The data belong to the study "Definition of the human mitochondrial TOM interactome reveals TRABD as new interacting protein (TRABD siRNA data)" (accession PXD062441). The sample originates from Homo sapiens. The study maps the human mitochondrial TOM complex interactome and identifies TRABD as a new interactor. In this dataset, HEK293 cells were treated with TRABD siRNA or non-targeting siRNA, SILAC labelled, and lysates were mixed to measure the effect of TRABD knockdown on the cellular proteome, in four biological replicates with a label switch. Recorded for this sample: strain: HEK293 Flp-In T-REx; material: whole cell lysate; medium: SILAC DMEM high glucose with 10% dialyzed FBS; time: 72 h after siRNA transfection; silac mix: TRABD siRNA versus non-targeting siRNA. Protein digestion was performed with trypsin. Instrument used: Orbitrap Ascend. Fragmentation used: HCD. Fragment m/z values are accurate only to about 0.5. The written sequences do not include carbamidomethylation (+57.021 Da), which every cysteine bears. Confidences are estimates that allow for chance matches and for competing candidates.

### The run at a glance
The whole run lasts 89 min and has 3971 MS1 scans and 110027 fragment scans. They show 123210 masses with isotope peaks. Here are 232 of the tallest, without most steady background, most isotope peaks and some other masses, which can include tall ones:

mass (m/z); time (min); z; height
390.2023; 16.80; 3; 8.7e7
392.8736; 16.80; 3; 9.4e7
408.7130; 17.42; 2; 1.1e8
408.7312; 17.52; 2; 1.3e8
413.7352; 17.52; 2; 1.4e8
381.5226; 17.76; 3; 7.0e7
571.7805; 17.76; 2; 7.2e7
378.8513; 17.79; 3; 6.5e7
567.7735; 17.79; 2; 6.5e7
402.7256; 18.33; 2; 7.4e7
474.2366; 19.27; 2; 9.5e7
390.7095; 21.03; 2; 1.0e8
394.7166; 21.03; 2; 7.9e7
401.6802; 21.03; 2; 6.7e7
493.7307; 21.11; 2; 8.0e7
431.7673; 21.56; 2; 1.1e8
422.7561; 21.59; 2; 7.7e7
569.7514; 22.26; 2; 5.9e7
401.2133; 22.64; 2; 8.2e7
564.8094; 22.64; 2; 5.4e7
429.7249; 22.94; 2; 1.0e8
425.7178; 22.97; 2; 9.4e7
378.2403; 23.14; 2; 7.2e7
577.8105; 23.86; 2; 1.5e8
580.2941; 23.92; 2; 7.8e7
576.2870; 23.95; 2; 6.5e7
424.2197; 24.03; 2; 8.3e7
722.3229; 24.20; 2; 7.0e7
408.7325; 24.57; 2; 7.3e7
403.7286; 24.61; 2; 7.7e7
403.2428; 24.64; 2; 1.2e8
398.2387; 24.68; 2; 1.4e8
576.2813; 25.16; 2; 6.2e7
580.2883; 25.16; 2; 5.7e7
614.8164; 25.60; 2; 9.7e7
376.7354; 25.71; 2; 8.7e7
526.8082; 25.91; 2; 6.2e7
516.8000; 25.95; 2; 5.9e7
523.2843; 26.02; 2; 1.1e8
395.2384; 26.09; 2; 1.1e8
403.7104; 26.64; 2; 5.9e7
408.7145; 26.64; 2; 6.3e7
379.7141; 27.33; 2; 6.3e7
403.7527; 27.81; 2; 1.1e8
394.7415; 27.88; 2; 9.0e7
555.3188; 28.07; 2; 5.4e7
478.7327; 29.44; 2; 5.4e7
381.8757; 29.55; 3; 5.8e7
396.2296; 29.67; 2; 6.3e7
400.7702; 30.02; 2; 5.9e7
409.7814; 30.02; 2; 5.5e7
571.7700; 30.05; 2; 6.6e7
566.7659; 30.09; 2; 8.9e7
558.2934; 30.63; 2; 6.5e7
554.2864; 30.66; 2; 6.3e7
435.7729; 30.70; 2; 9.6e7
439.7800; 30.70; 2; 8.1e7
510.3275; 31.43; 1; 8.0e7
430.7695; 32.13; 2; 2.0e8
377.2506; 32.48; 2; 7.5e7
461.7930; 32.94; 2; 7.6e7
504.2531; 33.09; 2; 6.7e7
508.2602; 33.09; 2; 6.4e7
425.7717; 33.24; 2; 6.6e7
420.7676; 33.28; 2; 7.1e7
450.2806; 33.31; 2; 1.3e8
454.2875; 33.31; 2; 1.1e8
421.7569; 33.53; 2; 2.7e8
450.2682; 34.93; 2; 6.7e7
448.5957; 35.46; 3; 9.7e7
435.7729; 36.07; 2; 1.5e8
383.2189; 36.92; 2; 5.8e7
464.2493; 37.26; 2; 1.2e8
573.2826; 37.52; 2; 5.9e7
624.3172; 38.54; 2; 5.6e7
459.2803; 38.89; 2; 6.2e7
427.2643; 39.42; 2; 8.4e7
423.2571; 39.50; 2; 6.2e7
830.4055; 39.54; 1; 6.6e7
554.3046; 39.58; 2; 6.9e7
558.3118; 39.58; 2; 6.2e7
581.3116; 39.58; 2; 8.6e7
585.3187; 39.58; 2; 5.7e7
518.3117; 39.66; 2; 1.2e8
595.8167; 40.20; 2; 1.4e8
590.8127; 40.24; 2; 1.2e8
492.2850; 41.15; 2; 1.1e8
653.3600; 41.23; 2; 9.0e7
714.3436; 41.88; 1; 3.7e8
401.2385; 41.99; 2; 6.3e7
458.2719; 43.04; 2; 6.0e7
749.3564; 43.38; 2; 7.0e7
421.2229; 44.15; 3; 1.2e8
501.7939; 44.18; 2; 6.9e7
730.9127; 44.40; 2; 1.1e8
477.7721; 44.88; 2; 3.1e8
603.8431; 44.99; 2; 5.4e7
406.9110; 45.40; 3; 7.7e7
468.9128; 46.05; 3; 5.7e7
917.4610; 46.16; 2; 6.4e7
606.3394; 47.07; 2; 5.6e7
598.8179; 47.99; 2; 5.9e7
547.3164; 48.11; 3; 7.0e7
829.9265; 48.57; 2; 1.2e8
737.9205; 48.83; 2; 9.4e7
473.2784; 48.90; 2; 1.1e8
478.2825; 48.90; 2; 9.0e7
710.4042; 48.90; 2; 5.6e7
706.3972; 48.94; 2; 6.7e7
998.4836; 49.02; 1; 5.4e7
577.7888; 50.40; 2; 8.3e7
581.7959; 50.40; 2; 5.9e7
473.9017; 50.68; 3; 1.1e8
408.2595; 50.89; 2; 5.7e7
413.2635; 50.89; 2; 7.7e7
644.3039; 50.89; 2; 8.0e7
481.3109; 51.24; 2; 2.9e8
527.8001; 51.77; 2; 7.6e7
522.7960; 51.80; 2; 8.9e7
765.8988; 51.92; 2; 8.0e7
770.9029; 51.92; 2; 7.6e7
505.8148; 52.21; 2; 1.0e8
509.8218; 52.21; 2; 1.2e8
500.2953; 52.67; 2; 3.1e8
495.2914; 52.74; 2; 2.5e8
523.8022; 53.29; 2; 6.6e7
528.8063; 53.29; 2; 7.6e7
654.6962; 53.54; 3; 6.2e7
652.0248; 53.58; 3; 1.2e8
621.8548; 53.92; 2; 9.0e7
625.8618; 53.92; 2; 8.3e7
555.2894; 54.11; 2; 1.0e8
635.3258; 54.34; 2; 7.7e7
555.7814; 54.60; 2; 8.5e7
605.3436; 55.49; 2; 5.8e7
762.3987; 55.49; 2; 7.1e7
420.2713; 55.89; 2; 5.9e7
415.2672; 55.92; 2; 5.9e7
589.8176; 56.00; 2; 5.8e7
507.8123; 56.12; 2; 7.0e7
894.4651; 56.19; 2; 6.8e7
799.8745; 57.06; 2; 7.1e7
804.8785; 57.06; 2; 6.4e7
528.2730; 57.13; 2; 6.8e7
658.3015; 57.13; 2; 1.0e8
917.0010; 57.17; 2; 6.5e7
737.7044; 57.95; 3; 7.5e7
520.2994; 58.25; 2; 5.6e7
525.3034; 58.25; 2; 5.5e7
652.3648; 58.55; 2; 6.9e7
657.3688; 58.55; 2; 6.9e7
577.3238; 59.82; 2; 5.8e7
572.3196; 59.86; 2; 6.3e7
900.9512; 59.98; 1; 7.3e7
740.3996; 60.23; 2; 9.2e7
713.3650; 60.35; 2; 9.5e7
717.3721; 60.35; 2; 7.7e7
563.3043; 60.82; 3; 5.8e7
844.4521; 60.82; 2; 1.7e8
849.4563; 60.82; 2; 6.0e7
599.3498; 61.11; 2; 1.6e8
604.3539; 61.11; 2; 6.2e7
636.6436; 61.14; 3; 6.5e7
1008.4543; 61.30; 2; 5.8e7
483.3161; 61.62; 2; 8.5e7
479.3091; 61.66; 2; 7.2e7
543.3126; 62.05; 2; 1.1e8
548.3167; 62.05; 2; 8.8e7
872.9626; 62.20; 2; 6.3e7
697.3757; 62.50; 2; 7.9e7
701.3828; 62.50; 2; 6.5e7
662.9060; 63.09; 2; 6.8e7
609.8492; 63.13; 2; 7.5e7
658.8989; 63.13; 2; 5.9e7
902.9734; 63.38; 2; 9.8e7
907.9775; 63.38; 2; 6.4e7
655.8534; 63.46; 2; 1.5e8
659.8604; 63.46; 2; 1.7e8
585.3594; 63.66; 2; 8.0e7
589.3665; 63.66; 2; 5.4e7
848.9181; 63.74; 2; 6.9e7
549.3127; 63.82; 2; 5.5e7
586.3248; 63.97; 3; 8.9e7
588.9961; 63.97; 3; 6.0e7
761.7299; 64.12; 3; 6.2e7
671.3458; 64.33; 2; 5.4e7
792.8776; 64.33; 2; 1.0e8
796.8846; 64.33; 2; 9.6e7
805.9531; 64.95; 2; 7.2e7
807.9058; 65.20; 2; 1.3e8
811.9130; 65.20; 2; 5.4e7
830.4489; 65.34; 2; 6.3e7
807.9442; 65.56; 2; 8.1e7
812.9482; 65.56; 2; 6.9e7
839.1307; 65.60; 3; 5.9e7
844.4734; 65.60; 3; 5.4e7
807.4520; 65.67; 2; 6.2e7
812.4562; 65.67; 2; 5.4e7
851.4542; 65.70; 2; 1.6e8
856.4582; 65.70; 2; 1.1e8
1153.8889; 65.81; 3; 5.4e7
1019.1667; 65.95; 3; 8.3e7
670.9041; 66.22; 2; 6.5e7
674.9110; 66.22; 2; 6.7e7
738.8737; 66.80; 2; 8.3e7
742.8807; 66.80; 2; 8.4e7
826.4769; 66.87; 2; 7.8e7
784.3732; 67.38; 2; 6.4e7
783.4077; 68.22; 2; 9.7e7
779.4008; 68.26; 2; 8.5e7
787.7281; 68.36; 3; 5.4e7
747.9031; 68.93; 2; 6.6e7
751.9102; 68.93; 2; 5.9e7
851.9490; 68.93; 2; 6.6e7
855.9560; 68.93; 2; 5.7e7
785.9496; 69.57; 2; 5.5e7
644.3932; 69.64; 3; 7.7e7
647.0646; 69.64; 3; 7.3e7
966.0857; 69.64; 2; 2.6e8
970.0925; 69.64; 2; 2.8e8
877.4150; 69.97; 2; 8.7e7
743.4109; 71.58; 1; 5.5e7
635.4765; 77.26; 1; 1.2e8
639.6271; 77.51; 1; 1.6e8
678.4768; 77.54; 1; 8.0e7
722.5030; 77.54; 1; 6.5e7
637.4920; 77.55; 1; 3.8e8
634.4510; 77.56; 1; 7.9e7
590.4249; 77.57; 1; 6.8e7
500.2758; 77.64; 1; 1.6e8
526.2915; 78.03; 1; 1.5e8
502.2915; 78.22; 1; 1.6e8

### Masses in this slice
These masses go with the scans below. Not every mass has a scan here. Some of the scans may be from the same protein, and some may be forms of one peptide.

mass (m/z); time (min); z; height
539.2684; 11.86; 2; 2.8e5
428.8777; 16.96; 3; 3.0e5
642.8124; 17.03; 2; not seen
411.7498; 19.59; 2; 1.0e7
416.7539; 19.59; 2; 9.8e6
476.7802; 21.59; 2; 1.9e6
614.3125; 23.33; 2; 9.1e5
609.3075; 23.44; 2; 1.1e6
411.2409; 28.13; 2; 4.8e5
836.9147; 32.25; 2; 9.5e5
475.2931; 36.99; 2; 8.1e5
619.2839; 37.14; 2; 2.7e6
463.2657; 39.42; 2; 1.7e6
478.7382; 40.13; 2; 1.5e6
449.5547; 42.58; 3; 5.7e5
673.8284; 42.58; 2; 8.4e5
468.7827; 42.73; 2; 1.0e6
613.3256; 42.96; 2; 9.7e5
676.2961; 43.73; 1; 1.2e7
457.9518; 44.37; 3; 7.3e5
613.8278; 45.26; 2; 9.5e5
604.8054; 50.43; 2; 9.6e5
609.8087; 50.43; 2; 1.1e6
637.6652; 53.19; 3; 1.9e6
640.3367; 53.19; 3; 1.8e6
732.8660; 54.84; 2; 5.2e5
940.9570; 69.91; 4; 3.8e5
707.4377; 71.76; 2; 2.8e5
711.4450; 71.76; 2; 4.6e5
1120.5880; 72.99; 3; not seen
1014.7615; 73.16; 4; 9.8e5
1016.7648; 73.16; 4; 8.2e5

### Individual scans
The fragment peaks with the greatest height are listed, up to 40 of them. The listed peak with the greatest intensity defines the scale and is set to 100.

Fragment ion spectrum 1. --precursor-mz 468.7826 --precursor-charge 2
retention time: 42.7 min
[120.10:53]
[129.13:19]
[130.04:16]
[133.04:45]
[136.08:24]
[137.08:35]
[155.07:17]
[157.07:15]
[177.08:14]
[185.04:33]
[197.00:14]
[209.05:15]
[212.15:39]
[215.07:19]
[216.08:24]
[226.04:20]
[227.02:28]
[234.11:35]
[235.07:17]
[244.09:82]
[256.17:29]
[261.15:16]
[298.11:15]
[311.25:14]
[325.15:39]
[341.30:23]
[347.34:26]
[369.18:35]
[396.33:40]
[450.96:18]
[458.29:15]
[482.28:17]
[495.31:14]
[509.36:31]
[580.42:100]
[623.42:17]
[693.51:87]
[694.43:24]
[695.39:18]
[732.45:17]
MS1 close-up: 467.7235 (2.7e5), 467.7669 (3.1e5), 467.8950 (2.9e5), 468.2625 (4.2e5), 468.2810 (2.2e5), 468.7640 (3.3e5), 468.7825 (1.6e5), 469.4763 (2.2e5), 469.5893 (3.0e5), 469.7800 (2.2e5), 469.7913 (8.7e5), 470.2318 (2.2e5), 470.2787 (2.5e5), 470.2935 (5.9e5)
Ions assigned:
ion	m/z
y1-18	137.08
y1	155.07
y2	212.15
a2	216.08
b2-18	226.04
b2-17	227.02
b2	244.09
y3	325.15
y7(2+)	347.34
y4	396.33
y5	509.36
y6	580.42
y7	693.51
y7 iso1	694.43
Possible identities:
1) DQLALAIGK[Label:13C(6)15N(2)]: 99%

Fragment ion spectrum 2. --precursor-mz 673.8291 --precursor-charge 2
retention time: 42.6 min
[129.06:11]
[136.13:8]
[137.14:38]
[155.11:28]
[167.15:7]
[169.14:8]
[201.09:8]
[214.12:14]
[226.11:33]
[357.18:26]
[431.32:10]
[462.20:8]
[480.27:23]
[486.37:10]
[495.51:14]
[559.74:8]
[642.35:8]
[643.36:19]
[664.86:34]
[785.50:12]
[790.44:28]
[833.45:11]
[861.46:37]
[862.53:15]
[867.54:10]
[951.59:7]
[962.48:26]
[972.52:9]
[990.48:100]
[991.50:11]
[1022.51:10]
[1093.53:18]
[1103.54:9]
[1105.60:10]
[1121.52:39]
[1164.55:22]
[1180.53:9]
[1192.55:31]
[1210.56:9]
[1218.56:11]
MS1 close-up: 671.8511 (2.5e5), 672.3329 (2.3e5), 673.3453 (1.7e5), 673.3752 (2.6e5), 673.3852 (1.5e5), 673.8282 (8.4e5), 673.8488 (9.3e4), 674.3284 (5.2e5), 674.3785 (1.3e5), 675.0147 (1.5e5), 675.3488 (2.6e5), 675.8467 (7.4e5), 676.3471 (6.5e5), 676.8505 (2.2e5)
Ions assigned:
ion	m/z
imm Y	136.13
y1-18	137.14
y1	155.11
y2	226.11
y3	357.18
b7(2+)	431.32
b4-18	462.20
b4	480.27
y4	486.37
b5	643.36
parent-18(2+)	664.86
b6	790.44
a7	833.45
b7	861.46
b7 iso1	862.53
y7	867.54
a8	962.48
b8-18	972.52
b8	990.48
b8 iso1	991.50
a9	1093.53
b9-18	1103.54
b9	1121.52
a10	1164.55
y10	1180.53
b10	1192.55
Possible identities:
1) R[Label:13C(6)15N(4)]PTDYFAEMAK[Label:13C(6)15N(2)]: 99%

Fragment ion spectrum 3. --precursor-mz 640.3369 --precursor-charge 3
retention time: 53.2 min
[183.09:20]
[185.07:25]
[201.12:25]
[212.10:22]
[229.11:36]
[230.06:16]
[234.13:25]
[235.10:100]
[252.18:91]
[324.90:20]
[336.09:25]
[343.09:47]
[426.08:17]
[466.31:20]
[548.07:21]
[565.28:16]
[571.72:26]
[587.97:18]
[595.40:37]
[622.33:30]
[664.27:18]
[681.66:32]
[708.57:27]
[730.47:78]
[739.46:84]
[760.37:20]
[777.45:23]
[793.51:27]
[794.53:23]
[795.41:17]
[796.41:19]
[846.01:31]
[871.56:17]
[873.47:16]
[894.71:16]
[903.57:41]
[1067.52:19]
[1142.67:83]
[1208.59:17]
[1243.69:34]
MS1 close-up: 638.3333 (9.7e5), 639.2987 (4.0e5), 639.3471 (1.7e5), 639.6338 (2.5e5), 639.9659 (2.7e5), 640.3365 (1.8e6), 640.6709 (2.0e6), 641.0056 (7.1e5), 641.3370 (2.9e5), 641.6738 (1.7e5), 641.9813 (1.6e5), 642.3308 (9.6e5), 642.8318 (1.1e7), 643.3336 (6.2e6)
Ions assigned:
ion	m/z
y3(2+)	183.09
a2	201.12
b2	229.11
y2-18 or y4(2+)	234.13
y2	252.18
b3	343.09
y4	466.31
y10(2+)	571.72
y5	595.40
y11(2+)	622.33
y6	708.57
y13-18(2+)	730.47
y13(2+)	739.46
b7-17	760.37
b7	777.45
y15(2+)	846.01
y7	871.56
y16-18(2+)	894.71
y16(2+)	903.57
y10	1142.67
y11	1243.69
Possible identities:
1) LDNVPHTPSSYIETLPK[Label:13C(6)15N(2)]: 99%

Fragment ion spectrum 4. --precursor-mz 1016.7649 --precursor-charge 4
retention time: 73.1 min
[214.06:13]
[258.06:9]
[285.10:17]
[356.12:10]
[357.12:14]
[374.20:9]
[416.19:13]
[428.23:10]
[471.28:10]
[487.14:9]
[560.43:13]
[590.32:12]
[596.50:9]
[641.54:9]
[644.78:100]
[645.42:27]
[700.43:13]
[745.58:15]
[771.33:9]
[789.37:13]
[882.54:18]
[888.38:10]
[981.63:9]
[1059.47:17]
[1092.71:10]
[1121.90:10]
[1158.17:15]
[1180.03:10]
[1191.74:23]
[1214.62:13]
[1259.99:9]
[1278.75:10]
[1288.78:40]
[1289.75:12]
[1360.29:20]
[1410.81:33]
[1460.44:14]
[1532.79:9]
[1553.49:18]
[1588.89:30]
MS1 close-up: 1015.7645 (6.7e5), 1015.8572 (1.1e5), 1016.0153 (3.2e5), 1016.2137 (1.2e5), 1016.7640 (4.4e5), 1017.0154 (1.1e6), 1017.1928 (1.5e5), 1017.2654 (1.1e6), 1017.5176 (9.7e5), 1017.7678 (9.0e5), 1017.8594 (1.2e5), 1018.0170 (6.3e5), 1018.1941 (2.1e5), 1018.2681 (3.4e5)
Ions assigned:
ion	m/z
b3-18	214.06
b5-18	356.12
b5	374.20
b7	590.32
y11(2+)	596.50
y12(2+)	644.78
y7	745.58
b9-18	771.33
b9	789.37
y8	882.54
b10	888.38
y9	981.63
y30(3+)	1092.71
y21(2+)	1158.17
y11	1191.74
y22(2+)	1214.62
y23(2+)	1278.75
y12	1288.78
y12 iso1	1289.75
y24(2+)	1360.29
y25(2+)	1410.81
y26(2+)	1460.44
y28(2+)	1553.49
y29(2+)	1588.89
Possible identities:
1) SGSAADTQAVADAVTYQLGFHSIELNEPPLVHTAASLFK[Label:13C(6)15N(2)]: 90%

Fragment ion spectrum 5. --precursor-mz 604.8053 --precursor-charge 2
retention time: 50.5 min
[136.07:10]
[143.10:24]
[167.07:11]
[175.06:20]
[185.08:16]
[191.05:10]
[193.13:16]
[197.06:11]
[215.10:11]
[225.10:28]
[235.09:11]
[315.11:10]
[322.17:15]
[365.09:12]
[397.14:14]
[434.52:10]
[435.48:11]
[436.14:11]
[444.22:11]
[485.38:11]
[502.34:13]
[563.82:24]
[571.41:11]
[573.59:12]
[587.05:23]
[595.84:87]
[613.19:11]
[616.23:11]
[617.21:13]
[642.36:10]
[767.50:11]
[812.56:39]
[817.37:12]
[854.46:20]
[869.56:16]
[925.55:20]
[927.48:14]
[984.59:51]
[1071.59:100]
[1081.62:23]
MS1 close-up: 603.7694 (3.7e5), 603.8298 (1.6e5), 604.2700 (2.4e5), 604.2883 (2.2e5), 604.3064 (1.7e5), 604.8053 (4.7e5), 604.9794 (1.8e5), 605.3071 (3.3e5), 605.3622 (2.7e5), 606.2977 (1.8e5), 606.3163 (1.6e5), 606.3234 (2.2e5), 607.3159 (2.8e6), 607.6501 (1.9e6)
Ions assigned:
ion	m/z
imm Y	136.07
y1	175.06
a2	197.06
b2	225.10
b4	397.14
y4-17	485.38
y4	502.34
parent-18(2+)	595.84
y6	812.56
y7	927.48
y8	984.59
y9	1071.59
Possible identities:
1) HSGDYFTLLR: 99%

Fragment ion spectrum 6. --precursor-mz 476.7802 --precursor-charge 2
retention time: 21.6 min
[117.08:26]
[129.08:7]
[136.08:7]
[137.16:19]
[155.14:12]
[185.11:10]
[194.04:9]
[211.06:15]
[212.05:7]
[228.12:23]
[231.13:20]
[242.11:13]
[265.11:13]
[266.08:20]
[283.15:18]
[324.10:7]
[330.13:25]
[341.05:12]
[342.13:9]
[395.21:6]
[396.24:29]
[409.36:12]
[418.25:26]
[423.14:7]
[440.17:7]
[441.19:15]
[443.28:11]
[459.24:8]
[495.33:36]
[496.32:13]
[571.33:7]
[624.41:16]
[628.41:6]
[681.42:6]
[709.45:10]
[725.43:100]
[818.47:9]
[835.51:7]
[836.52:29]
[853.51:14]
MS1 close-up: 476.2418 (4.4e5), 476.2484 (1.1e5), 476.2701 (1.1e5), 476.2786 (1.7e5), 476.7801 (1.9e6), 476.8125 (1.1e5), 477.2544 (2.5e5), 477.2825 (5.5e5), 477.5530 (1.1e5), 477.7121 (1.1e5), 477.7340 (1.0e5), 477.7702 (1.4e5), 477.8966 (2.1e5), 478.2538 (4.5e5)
Ions assigned:
ion	m/z
y1-18	137.16
y1	155.14
b2-17	211.06
b2	228.12
y2-18	265.11
y2-17	266.08
y2	283.15
y3	396.24
y7-18(2+)	418.25
b4-18	440.17
b4-17	441.19
y4	495.33
y4 iso1	496.32
y5	624.41
y6	725.43
y7-18	835.51
y7	853.51
Possible identities:
1) VQTEVLQK[Label:13C(6)15N(2)]: 99%

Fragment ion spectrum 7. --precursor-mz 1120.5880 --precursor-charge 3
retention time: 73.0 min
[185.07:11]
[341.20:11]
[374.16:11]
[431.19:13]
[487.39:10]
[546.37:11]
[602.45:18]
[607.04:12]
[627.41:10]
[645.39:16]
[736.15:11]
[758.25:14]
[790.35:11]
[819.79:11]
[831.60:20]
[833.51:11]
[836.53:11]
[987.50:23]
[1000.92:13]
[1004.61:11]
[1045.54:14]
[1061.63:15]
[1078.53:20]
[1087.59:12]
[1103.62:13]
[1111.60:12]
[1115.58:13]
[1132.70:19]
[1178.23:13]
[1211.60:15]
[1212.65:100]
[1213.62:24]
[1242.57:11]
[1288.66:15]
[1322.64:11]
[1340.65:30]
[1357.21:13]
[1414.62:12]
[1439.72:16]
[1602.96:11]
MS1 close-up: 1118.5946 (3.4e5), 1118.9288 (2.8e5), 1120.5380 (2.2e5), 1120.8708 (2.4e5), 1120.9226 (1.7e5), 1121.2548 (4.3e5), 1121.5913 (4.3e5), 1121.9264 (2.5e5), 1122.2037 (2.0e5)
Ions assigned:
ion	m/z
y1	185.07
y3	431.19
y4	546.37
y11(2+)	607.04
y5-18	627.41
y5	645.39
y7	831.60
b7	833.51
y9	987.50
b9	1061.63
y10	1115.58
b21-18(2+)	1178.23
y11	1212.65
y11 iso1	1213.62
y12-18	1322.64
y12	1340.65
y13	1439.72
y14	1602.96
Possible identities:
1) MLSQPYLLDPSITLGQYVQPQGVSVVDFVR[Label:13C(6)15N(4)]: 90%

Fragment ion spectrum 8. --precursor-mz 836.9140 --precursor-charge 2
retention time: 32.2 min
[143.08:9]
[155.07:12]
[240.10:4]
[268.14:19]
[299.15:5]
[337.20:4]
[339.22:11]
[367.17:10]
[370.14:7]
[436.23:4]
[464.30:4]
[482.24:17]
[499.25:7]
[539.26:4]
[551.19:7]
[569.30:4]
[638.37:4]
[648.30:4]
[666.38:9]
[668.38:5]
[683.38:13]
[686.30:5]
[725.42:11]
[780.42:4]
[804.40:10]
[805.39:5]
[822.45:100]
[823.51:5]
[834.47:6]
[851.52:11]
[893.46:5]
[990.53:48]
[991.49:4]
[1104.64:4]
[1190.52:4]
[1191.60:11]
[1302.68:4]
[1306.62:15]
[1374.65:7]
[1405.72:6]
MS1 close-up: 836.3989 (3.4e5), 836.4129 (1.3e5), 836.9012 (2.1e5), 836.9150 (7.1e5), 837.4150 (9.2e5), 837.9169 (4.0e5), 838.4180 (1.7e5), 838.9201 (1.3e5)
Ions assigned:
ion	m/z
b2 or y1	155.07
a3	240.10
b3	268.14
a4	339.22
b4	367.17
b5-18	464.30
b5	482.24
y4	499.25
b6-18	551.19
b6	569.30
b7-17	666.38
b7	683.38
y6	725.42
b8	780.42
y7-18	804.40
y7	822.45
b9-17	834.47
b9	851.52
y8	893.46
y9	990.53
y9 iso1	991.49
y10	1104.64
y11	1191.60
y12	1306.62
y13	1405.72
Possible identities:
1) PGLVDSNPAPPESQEK[Label:13C(6)15N(2)]: 99%

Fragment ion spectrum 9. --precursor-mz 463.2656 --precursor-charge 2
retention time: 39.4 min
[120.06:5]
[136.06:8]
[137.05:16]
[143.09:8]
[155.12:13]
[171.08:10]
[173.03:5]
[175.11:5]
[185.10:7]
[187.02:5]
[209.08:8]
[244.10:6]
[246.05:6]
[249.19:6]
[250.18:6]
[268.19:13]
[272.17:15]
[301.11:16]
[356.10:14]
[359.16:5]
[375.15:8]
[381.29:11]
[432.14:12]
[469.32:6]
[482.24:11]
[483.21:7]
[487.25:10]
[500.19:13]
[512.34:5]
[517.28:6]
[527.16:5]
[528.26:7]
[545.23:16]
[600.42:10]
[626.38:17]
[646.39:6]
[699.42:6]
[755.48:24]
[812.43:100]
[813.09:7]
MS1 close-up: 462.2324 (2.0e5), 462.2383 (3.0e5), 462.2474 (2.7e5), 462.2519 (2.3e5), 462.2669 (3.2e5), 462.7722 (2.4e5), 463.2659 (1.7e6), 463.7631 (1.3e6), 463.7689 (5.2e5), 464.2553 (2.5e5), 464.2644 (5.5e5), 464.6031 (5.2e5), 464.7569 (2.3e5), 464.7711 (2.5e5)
Ions assigned:
ion	m/z
y1-18	137.05
a2	143.09
y1	155.12
b2	171.08
y2-18	250.18
y2	268.19
a3	272.17
y3	381.29
y4	512.34
a5	517.28
b5-18	527.16
b5-17	528.26
b5	545.23
y5	626.38
y6	755.48
y7	812.43
Possible identities:
1) LGENMILK[Label:13C(6)15N(2)]: 99%

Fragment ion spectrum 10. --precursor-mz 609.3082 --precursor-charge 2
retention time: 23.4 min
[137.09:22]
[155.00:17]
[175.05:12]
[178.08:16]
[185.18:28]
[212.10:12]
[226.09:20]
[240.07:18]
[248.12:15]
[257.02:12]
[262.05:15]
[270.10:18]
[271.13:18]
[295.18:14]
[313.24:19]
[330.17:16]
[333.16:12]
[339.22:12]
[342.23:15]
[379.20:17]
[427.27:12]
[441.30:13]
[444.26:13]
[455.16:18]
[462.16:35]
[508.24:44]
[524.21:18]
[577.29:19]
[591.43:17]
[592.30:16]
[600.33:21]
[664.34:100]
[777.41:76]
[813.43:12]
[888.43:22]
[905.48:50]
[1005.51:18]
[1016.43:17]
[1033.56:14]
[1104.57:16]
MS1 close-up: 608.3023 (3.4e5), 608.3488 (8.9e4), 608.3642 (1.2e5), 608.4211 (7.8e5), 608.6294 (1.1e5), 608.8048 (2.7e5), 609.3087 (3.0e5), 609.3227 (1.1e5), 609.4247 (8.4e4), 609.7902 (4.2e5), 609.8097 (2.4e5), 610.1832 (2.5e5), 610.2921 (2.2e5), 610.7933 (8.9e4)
Ions assigned:
ion	m/z
y1	175.05
b2	185.18
y2	262.05
b3-18	295.18
b3	313.24
y3	333.16
b4	441.30
y4-18 or y8-18(2+)	444.26
y4	462.16
y9-18(2+)	508.24
y5	577.29
parent-18(2+)	600.33
y6	664.34
y7	777.41
y8-17	888.43
y8	905.48
y9	1033.56
y10	1104.57
Possible identities:
1) LAQQISDEASR: 99%

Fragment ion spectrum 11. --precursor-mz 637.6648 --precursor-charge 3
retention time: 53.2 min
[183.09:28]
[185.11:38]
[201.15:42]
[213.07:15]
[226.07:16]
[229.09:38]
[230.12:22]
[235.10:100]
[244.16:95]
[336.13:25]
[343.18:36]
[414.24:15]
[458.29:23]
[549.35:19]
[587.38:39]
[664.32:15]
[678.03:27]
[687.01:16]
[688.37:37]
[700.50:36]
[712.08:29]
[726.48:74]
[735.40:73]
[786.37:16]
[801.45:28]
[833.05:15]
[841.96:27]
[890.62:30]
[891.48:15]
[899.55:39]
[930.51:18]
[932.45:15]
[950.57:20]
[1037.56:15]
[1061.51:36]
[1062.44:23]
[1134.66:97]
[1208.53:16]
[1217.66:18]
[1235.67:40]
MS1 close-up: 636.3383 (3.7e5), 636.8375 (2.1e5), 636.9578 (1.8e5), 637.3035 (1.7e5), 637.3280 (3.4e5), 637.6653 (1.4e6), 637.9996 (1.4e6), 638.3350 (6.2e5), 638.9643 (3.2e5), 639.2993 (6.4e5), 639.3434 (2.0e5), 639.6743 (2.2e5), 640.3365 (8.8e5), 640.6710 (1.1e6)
Compared with scan 3, this peptide measures about 8.02 Da lighter. Shared peaks include scan 3's b2 and b3. Moved by the same mass: that scan's y2 to 244.16, y4 to 458.29, y5 to 587.38, y6 to 700.50, y10 to 1134.66.
Ions assigned:
ion	m/z
a2	201.15
b2	229.09
y2	244.16
b3	343.18
a4	414.24
y4	458.29
y5	587.38
y12-18(2+)	678.03
y12(2+)	687.01
y6	700.50
y13(2+)	735.40
y15-18(2+)	833.05
y15(2+)	841.96
y16-18(2+)	890.62
y16(2+)	899.55
y8	950.57
y9	1037.56
y10	1134.66
y11-18	1217.66
y11	1235.67
Possible identities:
1) LDNVPHTPSSYIETLPK: 99%

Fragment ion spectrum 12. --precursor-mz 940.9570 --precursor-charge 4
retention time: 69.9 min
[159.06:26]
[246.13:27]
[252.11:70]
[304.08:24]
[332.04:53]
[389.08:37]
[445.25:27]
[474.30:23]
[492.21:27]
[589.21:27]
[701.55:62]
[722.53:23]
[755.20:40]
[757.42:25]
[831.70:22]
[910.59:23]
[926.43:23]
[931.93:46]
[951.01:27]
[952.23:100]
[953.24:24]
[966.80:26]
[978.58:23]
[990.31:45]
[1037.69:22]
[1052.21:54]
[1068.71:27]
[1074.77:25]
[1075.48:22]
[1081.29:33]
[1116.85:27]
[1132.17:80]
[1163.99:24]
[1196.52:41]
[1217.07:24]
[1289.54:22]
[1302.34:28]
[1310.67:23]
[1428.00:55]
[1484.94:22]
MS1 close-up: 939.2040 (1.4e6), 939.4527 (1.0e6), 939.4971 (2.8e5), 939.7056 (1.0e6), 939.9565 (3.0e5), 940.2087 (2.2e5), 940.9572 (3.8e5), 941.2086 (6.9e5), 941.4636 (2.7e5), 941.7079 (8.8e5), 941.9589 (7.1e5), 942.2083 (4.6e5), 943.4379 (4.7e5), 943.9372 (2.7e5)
Ions assigned:
ion	m/z
imm W	159.06
y2	252.11
b3-18	332.04
b4-18	389.08
y5-17 or a5	492.21
b6-18	589.21
y26(3+)	952.23
y27(3+)	990.31
y28(3+)	1052.21
y19(2+)	1068.71
y29(3+)	1081.29
y10	1196.52
y26(2+)	1428.00
y27(2+)	1484.94
Possible identities:
1) EGYGLSWNPNLSGHLLSASDDHTICLWDISAVPK[Label:13C(6)15N(2)]: 60%

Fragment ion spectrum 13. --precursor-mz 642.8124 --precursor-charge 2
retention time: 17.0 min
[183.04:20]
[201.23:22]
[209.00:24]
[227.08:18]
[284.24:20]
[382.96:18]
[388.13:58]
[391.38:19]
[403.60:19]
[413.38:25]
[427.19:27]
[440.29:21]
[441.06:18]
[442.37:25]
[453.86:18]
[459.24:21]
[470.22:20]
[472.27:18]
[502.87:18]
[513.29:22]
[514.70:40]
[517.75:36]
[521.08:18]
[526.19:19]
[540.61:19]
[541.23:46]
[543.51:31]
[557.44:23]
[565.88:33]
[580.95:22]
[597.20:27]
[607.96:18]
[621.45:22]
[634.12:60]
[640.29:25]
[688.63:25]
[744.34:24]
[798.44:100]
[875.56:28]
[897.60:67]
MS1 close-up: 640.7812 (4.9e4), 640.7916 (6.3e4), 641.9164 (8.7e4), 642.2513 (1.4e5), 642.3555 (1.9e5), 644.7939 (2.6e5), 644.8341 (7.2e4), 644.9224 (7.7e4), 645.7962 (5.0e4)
Ions assigned:
ion	m/z
b3	388.13
y3	442.37
a4	459.24
y8(2+)	517.75
y4	541.23
b5-18	597.20
parent-18(2+)	634.12
b6	744.34
y6	798.44
y7	897.60
Possible identities:
1) YSHVQEVQER[Label:13C(6)15N(4)]: 99%

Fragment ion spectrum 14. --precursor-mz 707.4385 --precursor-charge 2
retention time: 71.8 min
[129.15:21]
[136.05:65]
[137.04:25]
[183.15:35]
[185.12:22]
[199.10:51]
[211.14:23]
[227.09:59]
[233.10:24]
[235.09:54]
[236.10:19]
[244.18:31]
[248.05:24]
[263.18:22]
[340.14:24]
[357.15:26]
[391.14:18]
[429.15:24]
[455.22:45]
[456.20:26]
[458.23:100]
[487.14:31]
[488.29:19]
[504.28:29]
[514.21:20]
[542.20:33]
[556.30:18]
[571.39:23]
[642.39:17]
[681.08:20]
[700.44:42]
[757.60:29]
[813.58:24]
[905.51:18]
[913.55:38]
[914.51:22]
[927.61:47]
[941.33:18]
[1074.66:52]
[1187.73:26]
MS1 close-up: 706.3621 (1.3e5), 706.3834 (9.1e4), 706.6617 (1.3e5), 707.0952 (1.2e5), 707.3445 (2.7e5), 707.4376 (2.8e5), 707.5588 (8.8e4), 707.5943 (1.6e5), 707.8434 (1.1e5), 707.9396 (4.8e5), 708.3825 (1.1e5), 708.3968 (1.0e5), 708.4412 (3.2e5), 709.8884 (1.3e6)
Ions assigned:
ion	m/z
y1-18	129.15
a2	199.10
b2	227.09
y2	248.05
b3	340.14
y4	458.23
b4	487.14
y5	571.39
y6	700.44
y7	813.58
y8	927.61
y9	1074.66
y10	1187.73
Possible identities:
1) ILIFNIEIPITK: 99%

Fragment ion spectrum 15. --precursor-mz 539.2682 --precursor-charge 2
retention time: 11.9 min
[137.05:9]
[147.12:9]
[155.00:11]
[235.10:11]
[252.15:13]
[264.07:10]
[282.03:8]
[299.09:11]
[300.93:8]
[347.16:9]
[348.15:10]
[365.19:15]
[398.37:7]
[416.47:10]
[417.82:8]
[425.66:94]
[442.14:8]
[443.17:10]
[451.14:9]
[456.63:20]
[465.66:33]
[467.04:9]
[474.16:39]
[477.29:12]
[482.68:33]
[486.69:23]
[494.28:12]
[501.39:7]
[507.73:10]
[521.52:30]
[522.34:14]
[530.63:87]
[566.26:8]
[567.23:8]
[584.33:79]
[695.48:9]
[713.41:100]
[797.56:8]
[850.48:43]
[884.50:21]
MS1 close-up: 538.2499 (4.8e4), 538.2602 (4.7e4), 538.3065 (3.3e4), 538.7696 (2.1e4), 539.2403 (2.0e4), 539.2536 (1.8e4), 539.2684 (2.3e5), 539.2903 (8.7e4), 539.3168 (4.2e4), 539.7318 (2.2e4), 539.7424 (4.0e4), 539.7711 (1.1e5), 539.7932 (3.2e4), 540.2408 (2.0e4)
Ions assigned:
ion	m/z
y2	299.09
b3-18	347.16
b3-17	348.15
b3	365.19
y3	398.37
y7(2+)	425.66
b4-17	477.29
y8(2+)	482.68
b4	494.28
parent-18(2+)	530.63
y5-18	566.26
y5	584.33
y6	713.41
y7	850.48
Possible identities:
1) INHEGEVNR[Label:13C(6)15N(4)]: 99%

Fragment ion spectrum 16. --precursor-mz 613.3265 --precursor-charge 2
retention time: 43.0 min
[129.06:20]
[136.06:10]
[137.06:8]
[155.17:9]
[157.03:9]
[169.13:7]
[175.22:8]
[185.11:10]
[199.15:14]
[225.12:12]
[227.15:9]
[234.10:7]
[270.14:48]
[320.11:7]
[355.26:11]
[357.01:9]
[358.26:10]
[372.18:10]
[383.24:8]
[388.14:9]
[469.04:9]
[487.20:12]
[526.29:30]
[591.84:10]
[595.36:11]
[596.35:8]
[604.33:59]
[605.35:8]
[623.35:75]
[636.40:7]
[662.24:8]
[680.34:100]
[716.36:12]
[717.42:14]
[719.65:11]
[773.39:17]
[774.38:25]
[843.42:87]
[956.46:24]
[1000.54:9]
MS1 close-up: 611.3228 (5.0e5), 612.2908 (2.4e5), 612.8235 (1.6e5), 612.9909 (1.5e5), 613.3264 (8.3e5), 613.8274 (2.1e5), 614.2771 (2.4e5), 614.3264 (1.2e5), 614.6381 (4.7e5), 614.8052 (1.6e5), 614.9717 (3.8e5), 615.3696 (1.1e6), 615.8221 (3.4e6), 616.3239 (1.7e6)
Ions assigned:
ion	m/z
a2	129.06
imm Y	136.06
y1	155.17
b2	157.03
b3	270.14
a4	355.26
y3	372.18
b4	383.24
y5	526.29
parent-18(2+)	604.33
y6	623.35
y7-18	662.24
y7	680.34
y8	843.42
y9	956.46
Possible identities:
1) GVLLYGPPGCGK[Label:13C(6)15N(2)]: 99%

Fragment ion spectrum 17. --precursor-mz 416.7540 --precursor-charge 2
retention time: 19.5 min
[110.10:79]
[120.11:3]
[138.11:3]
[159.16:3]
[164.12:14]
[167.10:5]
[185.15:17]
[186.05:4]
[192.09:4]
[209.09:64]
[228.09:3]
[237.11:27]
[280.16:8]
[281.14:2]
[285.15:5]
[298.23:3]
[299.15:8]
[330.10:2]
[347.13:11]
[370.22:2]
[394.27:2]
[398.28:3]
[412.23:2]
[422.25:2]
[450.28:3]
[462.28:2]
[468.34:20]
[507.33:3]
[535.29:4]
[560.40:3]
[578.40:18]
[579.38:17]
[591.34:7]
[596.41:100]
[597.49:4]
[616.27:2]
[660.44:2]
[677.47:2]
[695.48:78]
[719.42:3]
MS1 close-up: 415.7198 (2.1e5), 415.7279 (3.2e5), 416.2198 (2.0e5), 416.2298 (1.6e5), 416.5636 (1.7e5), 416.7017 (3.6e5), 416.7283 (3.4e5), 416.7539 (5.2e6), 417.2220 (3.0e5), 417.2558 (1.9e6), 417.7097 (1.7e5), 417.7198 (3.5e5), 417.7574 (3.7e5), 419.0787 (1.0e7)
Ions assigned:
ion	m/z
y1-18	167.10
y1	185.15
a2	209.09
b2	237.11
y2-18	280.16
y2	298.23
y5(2+)	299.15
b3-18	347.13
b4	422.25
y4-18	450.28
y4	468.34
a5	507.33
b5	535.29
y5-18	578.40
y5	596.41
y5 iso1	597.49
y6-18	677.47
y6	695.48
Possible identities:
1) HVQGILR[Label:13C(6)15N(4)]: 99%

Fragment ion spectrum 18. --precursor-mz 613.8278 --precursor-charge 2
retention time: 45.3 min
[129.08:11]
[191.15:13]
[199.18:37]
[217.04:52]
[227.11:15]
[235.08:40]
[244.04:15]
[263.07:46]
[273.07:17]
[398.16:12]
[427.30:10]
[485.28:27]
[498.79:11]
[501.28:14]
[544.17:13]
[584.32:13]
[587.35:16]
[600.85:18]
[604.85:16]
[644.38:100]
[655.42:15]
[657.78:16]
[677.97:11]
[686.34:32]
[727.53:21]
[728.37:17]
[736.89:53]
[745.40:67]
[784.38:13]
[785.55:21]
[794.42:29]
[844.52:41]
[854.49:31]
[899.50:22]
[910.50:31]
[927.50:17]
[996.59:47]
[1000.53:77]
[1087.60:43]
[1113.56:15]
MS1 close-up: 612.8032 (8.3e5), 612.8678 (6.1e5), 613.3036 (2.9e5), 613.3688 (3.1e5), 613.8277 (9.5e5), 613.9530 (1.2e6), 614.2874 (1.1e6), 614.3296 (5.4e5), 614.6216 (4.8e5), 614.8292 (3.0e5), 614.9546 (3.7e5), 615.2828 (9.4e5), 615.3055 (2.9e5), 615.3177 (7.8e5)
Ions assigned:
ion	m/z
a2	199.18
b2	227.11
y3	398.16
y4	485.28
y5	584.32
parent-18(2+)	604.85
y6	655.42
y7	784.38
y8	899.50
y9	1000.53
y10	1113.56
Possible identities:
1) ILTDEAVSGWK[Label:13C(6)15N(2)]: 99%

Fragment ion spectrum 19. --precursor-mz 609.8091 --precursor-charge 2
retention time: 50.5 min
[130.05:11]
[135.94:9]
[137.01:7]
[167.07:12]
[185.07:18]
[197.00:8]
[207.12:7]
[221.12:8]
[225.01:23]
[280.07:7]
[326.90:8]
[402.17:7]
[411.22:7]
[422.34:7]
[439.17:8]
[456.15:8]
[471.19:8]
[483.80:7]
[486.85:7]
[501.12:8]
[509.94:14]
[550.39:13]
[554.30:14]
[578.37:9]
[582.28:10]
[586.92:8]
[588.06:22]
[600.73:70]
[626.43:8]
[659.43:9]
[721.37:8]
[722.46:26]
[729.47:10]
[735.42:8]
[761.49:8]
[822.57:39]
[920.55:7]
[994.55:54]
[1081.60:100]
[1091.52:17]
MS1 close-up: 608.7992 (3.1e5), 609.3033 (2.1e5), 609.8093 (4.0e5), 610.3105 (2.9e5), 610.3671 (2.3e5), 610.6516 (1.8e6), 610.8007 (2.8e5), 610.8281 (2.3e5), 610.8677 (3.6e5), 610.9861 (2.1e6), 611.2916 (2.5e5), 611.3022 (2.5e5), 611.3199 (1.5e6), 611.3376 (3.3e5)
Relative to scan 5, this peptide measures about 10.01 Da heavier. Shared peaks include that scan's b2. Moved by the same mass: scan 5's y1 to 185.07, y6 to 822.57, y8 to 994.55, y9 to 1081.60.
Ions assigned:
ion	m/z
y1-18	167.07
y1	185.07
a2	197.00
b2-18	207.12
b2	225.01
y3	411.22
parent-18(2+)	600.73
y5	659.43
y6	822.57
y7-17	920.55
y8	994.55
y9	1081.60
Possible identities:
1) HSGDYFTLLR[Label:13C(6)15N(4)]: 99%

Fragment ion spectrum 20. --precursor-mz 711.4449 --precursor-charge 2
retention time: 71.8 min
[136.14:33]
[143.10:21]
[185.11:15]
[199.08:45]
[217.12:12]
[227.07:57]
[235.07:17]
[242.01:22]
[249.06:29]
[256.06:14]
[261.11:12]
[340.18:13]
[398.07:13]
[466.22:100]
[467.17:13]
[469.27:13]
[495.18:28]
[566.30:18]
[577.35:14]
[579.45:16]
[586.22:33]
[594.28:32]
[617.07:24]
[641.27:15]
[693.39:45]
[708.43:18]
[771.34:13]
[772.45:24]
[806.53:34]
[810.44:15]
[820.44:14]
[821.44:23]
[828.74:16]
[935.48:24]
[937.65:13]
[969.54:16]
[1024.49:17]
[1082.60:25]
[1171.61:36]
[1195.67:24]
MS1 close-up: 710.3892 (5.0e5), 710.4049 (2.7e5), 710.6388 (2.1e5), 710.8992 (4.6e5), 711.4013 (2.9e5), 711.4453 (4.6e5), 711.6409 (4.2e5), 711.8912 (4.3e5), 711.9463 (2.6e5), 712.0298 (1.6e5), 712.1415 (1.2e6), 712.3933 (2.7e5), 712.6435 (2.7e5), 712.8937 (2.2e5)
Compared with scan 14, the neutral mass is about 8.01 Da heavier. Shared peaks include that scan's b2 and b3. Shifted by that mass: that scan's y2 to 256.06, y4 to 466.22, y5 to 579.45, y6 to 708.43, y7 to 821.44.
Ions assigned:
ion	m/z
a2	199.08
b2	227.07
y2	256.06
b3	340.18
y4	466.22
y4 iso1	467.17
b4-18	469.27
y5	579.45
y6	708.43
y7	821.44
y8	935.48
y9	1082.60
y10	1195.67
Possible identities:
1) ILIFNIEIPITK[Label:13C(6)15N(2)]: 99%

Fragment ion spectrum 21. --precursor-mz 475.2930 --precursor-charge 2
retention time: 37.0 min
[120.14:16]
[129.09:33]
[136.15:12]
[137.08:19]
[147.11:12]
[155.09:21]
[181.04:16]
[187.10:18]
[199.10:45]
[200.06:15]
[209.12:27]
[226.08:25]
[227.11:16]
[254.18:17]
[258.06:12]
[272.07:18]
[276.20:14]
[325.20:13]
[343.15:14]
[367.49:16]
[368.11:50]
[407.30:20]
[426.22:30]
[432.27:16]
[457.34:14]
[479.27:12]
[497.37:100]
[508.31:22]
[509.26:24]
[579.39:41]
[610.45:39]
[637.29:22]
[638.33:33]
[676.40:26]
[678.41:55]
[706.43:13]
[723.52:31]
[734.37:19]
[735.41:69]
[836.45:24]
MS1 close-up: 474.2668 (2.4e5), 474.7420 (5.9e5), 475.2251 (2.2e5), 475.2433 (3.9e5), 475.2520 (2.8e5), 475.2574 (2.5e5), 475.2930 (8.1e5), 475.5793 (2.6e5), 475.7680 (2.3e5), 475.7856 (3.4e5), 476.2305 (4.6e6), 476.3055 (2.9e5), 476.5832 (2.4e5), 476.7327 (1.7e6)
Ions assigned:
ion	m/z
y1-18	137.08
y1	155.09
a2	199.10
b2-18	209.12
b2	227.11
y2	254.18
y3	325.20
y4	426.22
y5-18	479.27
y5	497.37
y6	610.45
b7-18	678.41
y7-17	706.43
y7	723.52
Possible identities:
1) EPLIATAVK[Label:13C(6)15N(2)]: 99%

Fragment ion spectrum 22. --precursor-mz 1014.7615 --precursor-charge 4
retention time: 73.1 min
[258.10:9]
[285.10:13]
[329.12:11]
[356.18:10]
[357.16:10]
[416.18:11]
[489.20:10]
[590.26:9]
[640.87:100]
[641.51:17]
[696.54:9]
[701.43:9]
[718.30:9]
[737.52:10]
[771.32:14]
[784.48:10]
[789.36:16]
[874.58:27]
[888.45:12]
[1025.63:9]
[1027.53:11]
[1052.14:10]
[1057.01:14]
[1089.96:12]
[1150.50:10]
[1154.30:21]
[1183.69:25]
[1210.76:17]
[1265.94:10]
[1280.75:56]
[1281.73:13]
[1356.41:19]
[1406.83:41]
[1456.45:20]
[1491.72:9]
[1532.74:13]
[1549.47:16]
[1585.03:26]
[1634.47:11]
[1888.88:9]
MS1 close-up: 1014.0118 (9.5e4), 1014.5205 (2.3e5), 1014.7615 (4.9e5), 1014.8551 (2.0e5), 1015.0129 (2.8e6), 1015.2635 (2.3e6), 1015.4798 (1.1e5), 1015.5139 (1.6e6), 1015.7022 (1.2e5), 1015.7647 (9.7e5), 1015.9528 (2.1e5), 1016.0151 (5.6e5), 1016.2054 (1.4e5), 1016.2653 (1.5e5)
Relative to scan 4, the neutral mass is about 8.01 Da lighter. The peaks in common include that scan's b7, b9 and b10. Shifted by that mass, divided by the ion's charge: that scan's y7 to 737.52, y8 to 874.58, y11 to 1183.69, y12 to 1280.75, y12(2+) to 640.87.
Ions assigned:
ion	m/z
b4-18	285.10
b5-18	356.18
b6	489.20
b7	590.26
y12(2+)	640.87
b8	718.30
y7	737.52
b9-18	771.32
b9	789.36
y8	874.58
b10	888.45
y19(2+)	1052.14
y29(3+)	1057.01
y30(3+) or b22(2+)	1089.96
y21(2+)	1154.30
y11	1183.69
b24(2+) or y22(2+)	1210.76
y23-18(2+)	1265.94
y12	1280.75
y12 iso1	1281.73
y24(2+)	1356.41
y25(2+)	1406.83
y26(2+)	1456.45
b16-17 or y27(2+)	1491.72
y28(2+)	1549.47
y29(2+)	1585.03
y30(2+)	1634.47
Possible identities:
1) SGSAADTQAVADAVTYQLGFHSIELNEPPLVHTAASLFK: 90%

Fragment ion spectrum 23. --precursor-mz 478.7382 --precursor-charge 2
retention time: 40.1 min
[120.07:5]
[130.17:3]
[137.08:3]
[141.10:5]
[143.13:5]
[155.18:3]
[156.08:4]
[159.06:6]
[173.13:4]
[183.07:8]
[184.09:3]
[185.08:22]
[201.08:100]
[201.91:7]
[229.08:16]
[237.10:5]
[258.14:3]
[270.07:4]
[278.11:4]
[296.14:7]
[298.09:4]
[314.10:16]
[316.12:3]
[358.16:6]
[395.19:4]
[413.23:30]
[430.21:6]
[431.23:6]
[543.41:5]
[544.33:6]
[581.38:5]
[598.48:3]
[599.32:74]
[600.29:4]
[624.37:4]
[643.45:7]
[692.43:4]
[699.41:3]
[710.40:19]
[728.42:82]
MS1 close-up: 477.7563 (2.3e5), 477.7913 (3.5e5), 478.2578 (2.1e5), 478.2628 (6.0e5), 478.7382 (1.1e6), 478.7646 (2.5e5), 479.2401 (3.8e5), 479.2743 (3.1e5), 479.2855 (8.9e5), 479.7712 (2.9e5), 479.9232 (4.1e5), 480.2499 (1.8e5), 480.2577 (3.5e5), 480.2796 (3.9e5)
Ions assigned:
ion	m/z
imm W	159.06
y1	185.08
a2	201.08
b2	229.08
y2-18	296.14
y2	314.10
b3	358.16
y3-18	395.19
y3	413.23
b4	544.33
y4-18	581.38
y4	599.32
y4 iso1	600.29
b5	643.45
y5-18	710.40
y5	728.42
Possible identities:
1) DLEWVER[Label:13C(6)15N(4)]: 99%

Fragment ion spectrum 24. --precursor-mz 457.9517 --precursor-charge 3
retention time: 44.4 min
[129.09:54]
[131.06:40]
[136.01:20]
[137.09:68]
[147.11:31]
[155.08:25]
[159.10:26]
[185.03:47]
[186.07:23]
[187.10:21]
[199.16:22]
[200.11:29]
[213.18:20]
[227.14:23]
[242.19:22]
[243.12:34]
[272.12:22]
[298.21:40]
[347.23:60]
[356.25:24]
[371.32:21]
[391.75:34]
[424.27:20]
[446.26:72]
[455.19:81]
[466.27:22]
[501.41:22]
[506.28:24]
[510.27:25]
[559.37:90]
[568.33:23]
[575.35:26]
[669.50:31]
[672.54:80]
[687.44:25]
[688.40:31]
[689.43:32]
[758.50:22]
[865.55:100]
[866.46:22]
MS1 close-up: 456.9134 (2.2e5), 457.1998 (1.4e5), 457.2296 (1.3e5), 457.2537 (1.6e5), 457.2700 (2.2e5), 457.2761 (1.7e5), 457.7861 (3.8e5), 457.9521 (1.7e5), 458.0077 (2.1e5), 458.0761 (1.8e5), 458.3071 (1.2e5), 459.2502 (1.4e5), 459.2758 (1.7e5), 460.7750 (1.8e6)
Ions assigned:
ion	m/z
a2	131.06
b2	159.10
y1	185.03
y2	242.19
b3	272.12
b4	371.32
y8-18(2+)	424.27
y4	455.19
y9(2+)	501.41
y5	568.33
y6	669.50
y8	865.55
y8 iso1	866.46
Possible identities:
1) SALVK[Label:13C(6)15N(2)]PVTINVGR[Label:13C(6)15N(4)]: 99%

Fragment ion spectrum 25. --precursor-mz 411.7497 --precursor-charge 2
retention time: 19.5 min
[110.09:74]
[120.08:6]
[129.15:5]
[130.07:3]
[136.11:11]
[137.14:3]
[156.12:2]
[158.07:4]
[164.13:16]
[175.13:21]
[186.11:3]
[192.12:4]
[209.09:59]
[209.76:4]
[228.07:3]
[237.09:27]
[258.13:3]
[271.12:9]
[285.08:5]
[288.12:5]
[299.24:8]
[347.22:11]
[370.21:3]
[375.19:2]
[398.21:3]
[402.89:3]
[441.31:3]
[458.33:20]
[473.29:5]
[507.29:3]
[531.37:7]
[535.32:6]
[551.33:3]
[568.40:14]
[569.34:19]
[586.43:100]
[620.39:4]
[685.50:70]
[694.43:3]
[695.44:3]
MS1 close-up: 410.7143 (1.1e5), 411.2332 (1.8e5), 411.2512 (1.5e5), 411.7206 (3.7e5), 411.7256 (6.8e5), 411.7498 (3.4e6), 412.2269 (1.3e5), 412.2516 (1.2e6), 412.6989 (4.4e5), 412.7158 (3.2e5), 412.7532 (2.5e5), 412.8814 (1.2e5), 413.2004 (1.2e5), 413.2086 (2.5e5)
Relative to scan 17, this peptide measures about 10.01 Da lighter. Recurring here: scan 17's b2 and b5. Moved by the same mass: that scan's y1 to 175.13, y2 to 288.12, y4 to 458.33, y5 to 586.43, y6 to 685.50.
Ions assigned:
ion	m/z
y1-17	158.07
y1	175.13
a2	209.09
b2	237.09
y2-17	271.12
y2	288.12
b3-18	347.22
parent-18(2+)	402.89
y4-17	441.31
y4	458.33
a5	507.29
b5	535.32
y5-18	568.40
y5-17	569.34
y5	586.43
a6	620.39
y6	685.50
Possible identities:
1) HVQGILR: 99%

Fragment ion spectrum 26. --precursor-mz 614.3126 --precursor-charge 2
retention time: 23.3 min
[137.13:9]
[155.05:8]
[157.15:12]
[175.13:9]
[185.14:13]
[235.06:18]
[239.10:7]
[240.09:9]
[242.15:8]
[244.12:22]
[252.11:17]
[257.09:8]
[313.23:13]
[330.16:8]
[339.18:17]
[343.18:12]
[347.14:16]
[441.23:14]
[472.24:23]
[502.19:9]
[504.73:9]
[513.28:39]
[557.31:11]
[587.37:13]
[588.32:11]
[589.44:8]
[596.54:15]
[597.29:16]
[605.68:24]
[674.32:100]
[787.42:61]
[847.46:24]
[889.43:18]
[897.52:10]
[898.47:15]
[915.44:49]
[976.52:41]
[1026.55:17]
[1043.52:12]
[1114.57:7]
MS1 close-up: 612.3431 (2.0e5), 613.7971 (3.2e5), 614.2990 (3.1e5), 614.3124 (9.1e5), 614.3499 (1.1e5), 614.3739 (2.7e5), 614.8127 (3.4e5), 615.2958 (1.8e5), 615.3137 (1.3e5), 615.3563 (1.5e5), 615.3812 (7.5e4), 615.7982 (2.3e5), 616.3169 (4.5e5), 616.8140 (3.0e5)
Against scan 10, the neutral mass is about 10.01 Da heavier. The peaks in common include that scan's b3 and b4. Moved by the same mass: scan 10's y3 to 343.18, y4 to 472.24, y5 to 587.37, y6 to 674.32, y7 to 787.42.
Ions assigned:
ion	m/z
a2	157.15
y1 or b2	185.14
b3	313.23
y3	343.18
b4	441.23
y4	472.24
y9-18(2+)	513.28
y5	587.37
y6	674.32
y7	787.42
y8-18	897.52
y8-17	898.47
y8	915.44
b10-17 or y9-17	1026.55
y9 or b10	1043.52
y10	1114.57
Possible identities:
1) LAQQISDEASR[Label:13C(6)15N(4)]: 99%

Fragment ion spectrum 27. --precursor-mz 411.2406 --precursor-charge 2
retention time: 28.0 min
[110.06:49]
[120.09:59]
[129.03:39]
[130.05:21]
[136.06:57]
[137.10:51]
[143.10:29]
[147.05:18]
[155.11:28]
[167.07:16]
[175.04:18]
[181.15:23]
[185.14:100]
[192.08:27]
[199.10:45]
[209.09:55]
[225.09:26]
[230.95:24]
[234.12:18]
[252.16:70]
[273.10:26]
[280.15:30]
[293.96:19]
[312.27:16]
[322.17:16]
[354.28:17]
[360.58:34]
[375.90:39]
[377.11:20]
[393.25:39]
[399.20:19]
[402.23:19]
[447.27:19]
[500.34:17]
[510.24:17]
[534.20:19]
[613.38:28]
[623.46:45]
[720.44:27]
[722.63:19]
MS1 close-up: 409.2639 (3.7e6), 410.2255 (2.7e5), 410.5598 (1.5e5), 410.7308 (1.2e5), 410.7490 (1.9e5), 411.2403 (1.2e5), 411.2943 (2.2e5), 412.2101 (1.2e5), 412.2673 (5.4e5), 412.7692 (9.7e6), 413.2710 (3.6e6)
Ions assigned:
ion	m/z
imm H	110.06
imm F	120.09
y1	155.11
a2	181.15
b2	209.09
y2-18	234.12
y2	252.16
b3	322.17
y6(2+)	375.90
y3	399.20
parent-18(2+)	402.23
y4	500.34
y5	613.38
Possible identities:
1) AHLTFPK[Label:13C(6)15N(2)]: 99%

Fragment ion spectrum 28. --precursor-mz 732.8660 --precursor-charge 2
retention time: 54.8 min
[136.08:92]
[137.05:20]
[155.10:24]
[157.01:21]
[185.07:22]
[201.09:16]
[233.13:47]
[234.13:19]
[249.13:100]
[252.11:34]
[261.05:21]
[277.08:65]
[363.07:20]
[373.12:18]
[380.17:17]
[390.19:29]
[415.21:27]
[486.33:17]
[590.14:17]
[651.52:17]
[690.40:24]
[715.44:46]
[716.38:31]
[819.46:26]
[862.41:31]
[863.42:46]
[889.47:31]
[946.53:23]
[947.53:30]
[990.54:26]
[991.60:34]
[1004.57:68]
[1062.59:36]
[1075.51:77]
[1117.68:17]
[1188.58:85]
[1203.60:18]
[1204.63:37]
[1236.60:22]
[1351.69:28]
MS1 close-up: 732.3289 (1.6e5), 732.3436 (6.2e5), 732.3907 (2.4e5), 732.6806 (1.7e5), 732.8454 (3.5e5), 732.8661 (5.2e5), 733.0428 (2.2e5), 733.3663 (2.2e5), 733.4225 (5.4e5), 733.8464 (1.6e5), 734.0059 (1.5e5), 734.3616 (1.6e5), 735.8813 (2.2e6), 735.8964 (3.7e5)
Ions assigned:
ion	m/z
y1	155.10
a2	249.13
b2	277.08
b3	390.19
y3	415.21
y4	486.33
y11(2+)	651.52
y7	889.47
y8	1004.57
y9	1075.51
y10	1188.58
Possible identities:
1) YLLADCNEAFIK[Label:13C(6)15N(2)]: 99%

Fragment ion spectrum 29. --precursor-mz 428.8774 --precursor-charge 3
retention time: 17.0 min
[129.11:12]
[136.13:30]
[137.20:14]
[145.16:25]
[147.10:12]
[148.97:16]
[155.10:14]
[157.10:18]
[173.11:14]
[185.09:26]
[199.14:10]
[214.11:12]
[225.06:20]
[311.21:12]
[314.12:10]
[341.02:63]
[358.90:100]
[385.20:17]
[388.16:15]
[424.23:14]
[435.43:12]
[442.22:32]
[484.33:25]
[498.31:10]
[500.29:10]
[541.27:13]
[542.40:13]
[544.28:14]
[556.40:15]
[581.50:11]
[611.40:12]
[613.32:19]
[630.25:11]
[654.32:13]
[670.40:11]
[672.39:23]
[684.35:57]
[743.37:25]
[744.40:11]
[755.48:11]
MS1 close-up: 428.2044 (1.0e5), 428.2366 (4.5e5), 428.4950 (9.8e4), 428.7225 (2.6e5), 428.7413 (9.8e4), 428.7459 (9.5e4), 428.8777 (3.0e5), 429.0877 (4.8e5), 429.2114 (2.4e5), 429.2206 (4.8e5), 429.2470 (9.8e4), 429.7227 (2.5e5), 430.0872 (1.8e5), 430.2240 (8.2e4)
Same neutral mass as scan 13, in a different charge state and at about the same time. Recurring here: scan 13's b3, y3 and y4.
Ions assigned:
ion	m/z
imm Y	136.13
y1	185.09
y2	314.12
b3	388.16
y3-18	424.23
y3	442.22
y4	541.27
y5	670.40
Possible identities:
1) YSHVQEVQER[Label:13C(6)15N(4)]: 99%

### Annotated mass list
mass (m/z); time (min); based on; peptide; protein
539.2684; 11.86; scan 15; INHEGEVNR[Label:13C(6)15N(4)]; RBBP4 (or a close relative)
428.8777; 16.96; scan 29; YSHVQEVQER[Label:13C(6)15N(4)]; USP9X (or a close relative)
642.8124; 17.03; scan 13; YSHVQEVQER[Label:13C(6)15N(4)]; USP9X (or a close relative)
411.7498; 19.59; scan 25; HVQGILR; SNRPGP15 (or a close relative)
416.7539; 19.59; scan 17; HVQGILR[Label:13C(6)15N(4)]; SNRPGP15 (or a close relative)
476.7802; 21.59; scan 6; VQTEVLQK[Label:13C(6)15N(2)]; EBNA1BP2
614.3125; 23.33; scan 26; LAQQISDEASR[Label:13C(6)15N(4)]; USP9X
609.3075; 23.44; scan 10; LAQQISDEASR; USP9X
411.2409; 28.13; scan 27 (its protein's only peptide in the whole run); AHLTFPK[Label:13C(6)15N(2)]; UBE2G1 (rests on one peptide)
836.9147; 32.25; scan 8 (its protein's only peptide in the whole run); PGLVDSNPAPPESQEK[Label:13C(6)15N(2)]; COX17 (rests on one peptide)
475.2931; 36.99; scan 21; EPLIATAVK[Label:13C(6)15N(2)]; PEX14
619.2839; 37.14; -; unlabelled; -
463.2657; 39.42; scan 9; LGENMILK[Label:13C(6)15N(2)]; TSFM
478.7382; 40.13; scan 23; DLEWVER[Label:13C(6)15N(4)]; EBNA1BP2
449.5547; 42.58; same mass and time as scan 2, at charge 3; R[Label:13C(6)15N(4)]PTDYFAEMAK[Label:13C(6)15N(2)]; EBNA1BP2
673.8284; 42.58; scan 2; R[Label:13C(6)15N(4)]PTDYFAEMAK[Label:13C(6)15N(2)]; EBNA1BP2
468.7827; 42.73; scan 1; DQLALAIGK[Label:13C(6)15N(2)]; TSFM
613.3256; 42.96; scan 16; GVLLYGPPGCGK[Label:13C(6)15N(2)]; ATAD1
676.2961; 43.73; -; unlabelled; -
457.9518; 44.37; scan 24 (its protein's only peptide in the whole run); SALVK[Label:13C(6)15N(2)]PVTINVGR[Label:13C(6)15N(4)]; DDX41 (rests on one peptide)
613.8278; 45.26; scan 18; ILTDEAVSGWK[Label:13C(6)15N(2)]; USP9X
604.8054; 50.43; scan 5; HSGDYFTLLR; USP9X
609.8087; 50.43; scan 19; HSGDYFTLLR[Label:13C(6)15N(4)]; USP9X
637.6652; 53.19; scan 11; LDNVPHTPSSYIETLPK; NAP1L4
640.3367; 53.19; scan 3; LDNVPHTPSSYIETLPK[Label:13C(6)15N(2)]; NAP1L4
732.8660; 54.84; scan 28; YLLADCNEAFIK[Label:13C(6)15N(2)]; RAD21
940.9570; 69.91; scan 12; EGYGLSWNPNLSGHLLSASDDHTICLWDISAVPK[Label:13C(6)15N(2)] (uncertain); RBBP4, if the peptide is right
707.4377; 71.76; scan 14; ILIFNIEIPITK; HBS1L
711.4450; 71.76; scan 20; ILIFNIEIPITK[Label:13C(6)15N(2)]; HBS1L
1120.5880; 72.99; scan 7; MLSQPYLLDPSITLGQYVQPQGVSVVDFVR[Label:13C(6)15N(4)]; TSFM
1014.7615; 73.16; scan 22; SGSAADTQAVADAVTYQLGFHSIELNEPPLVHTAASLFK; PSMB6
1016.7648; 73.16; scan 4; SGSAADTQAVADAVTYQLGFHSIELNEPPLVHTAASLFK[Label:13C(6)15N(2)]; PSMB6

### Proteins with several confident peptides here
- Scans 1, 7 and 9: 3 peptides of Elongation factor Ts, mitochondrial (TSFM, P43897). These scans cover residues 184-200 and 283-312 of its 325 residues.
- Scans 2, 6 and 23: 3 peptides of Probable rRNA-processing protein EBP2 (EBNA1BP2, Q99848). These scans cover residues 63-69, 132-142 and 180-187 of its 306 residues.
- Scans 5, 10, 13, 18, 19, 26 and 29: 4 peptides of Ubiquitin carboxyl-terminal hydrolase 9X (USP9X, Q93008). These scans cover residues 131-141, 648-657, 1221-1231 and 1371-1380 of its 2554 residues. 1 of the peptides could also come from a close relative.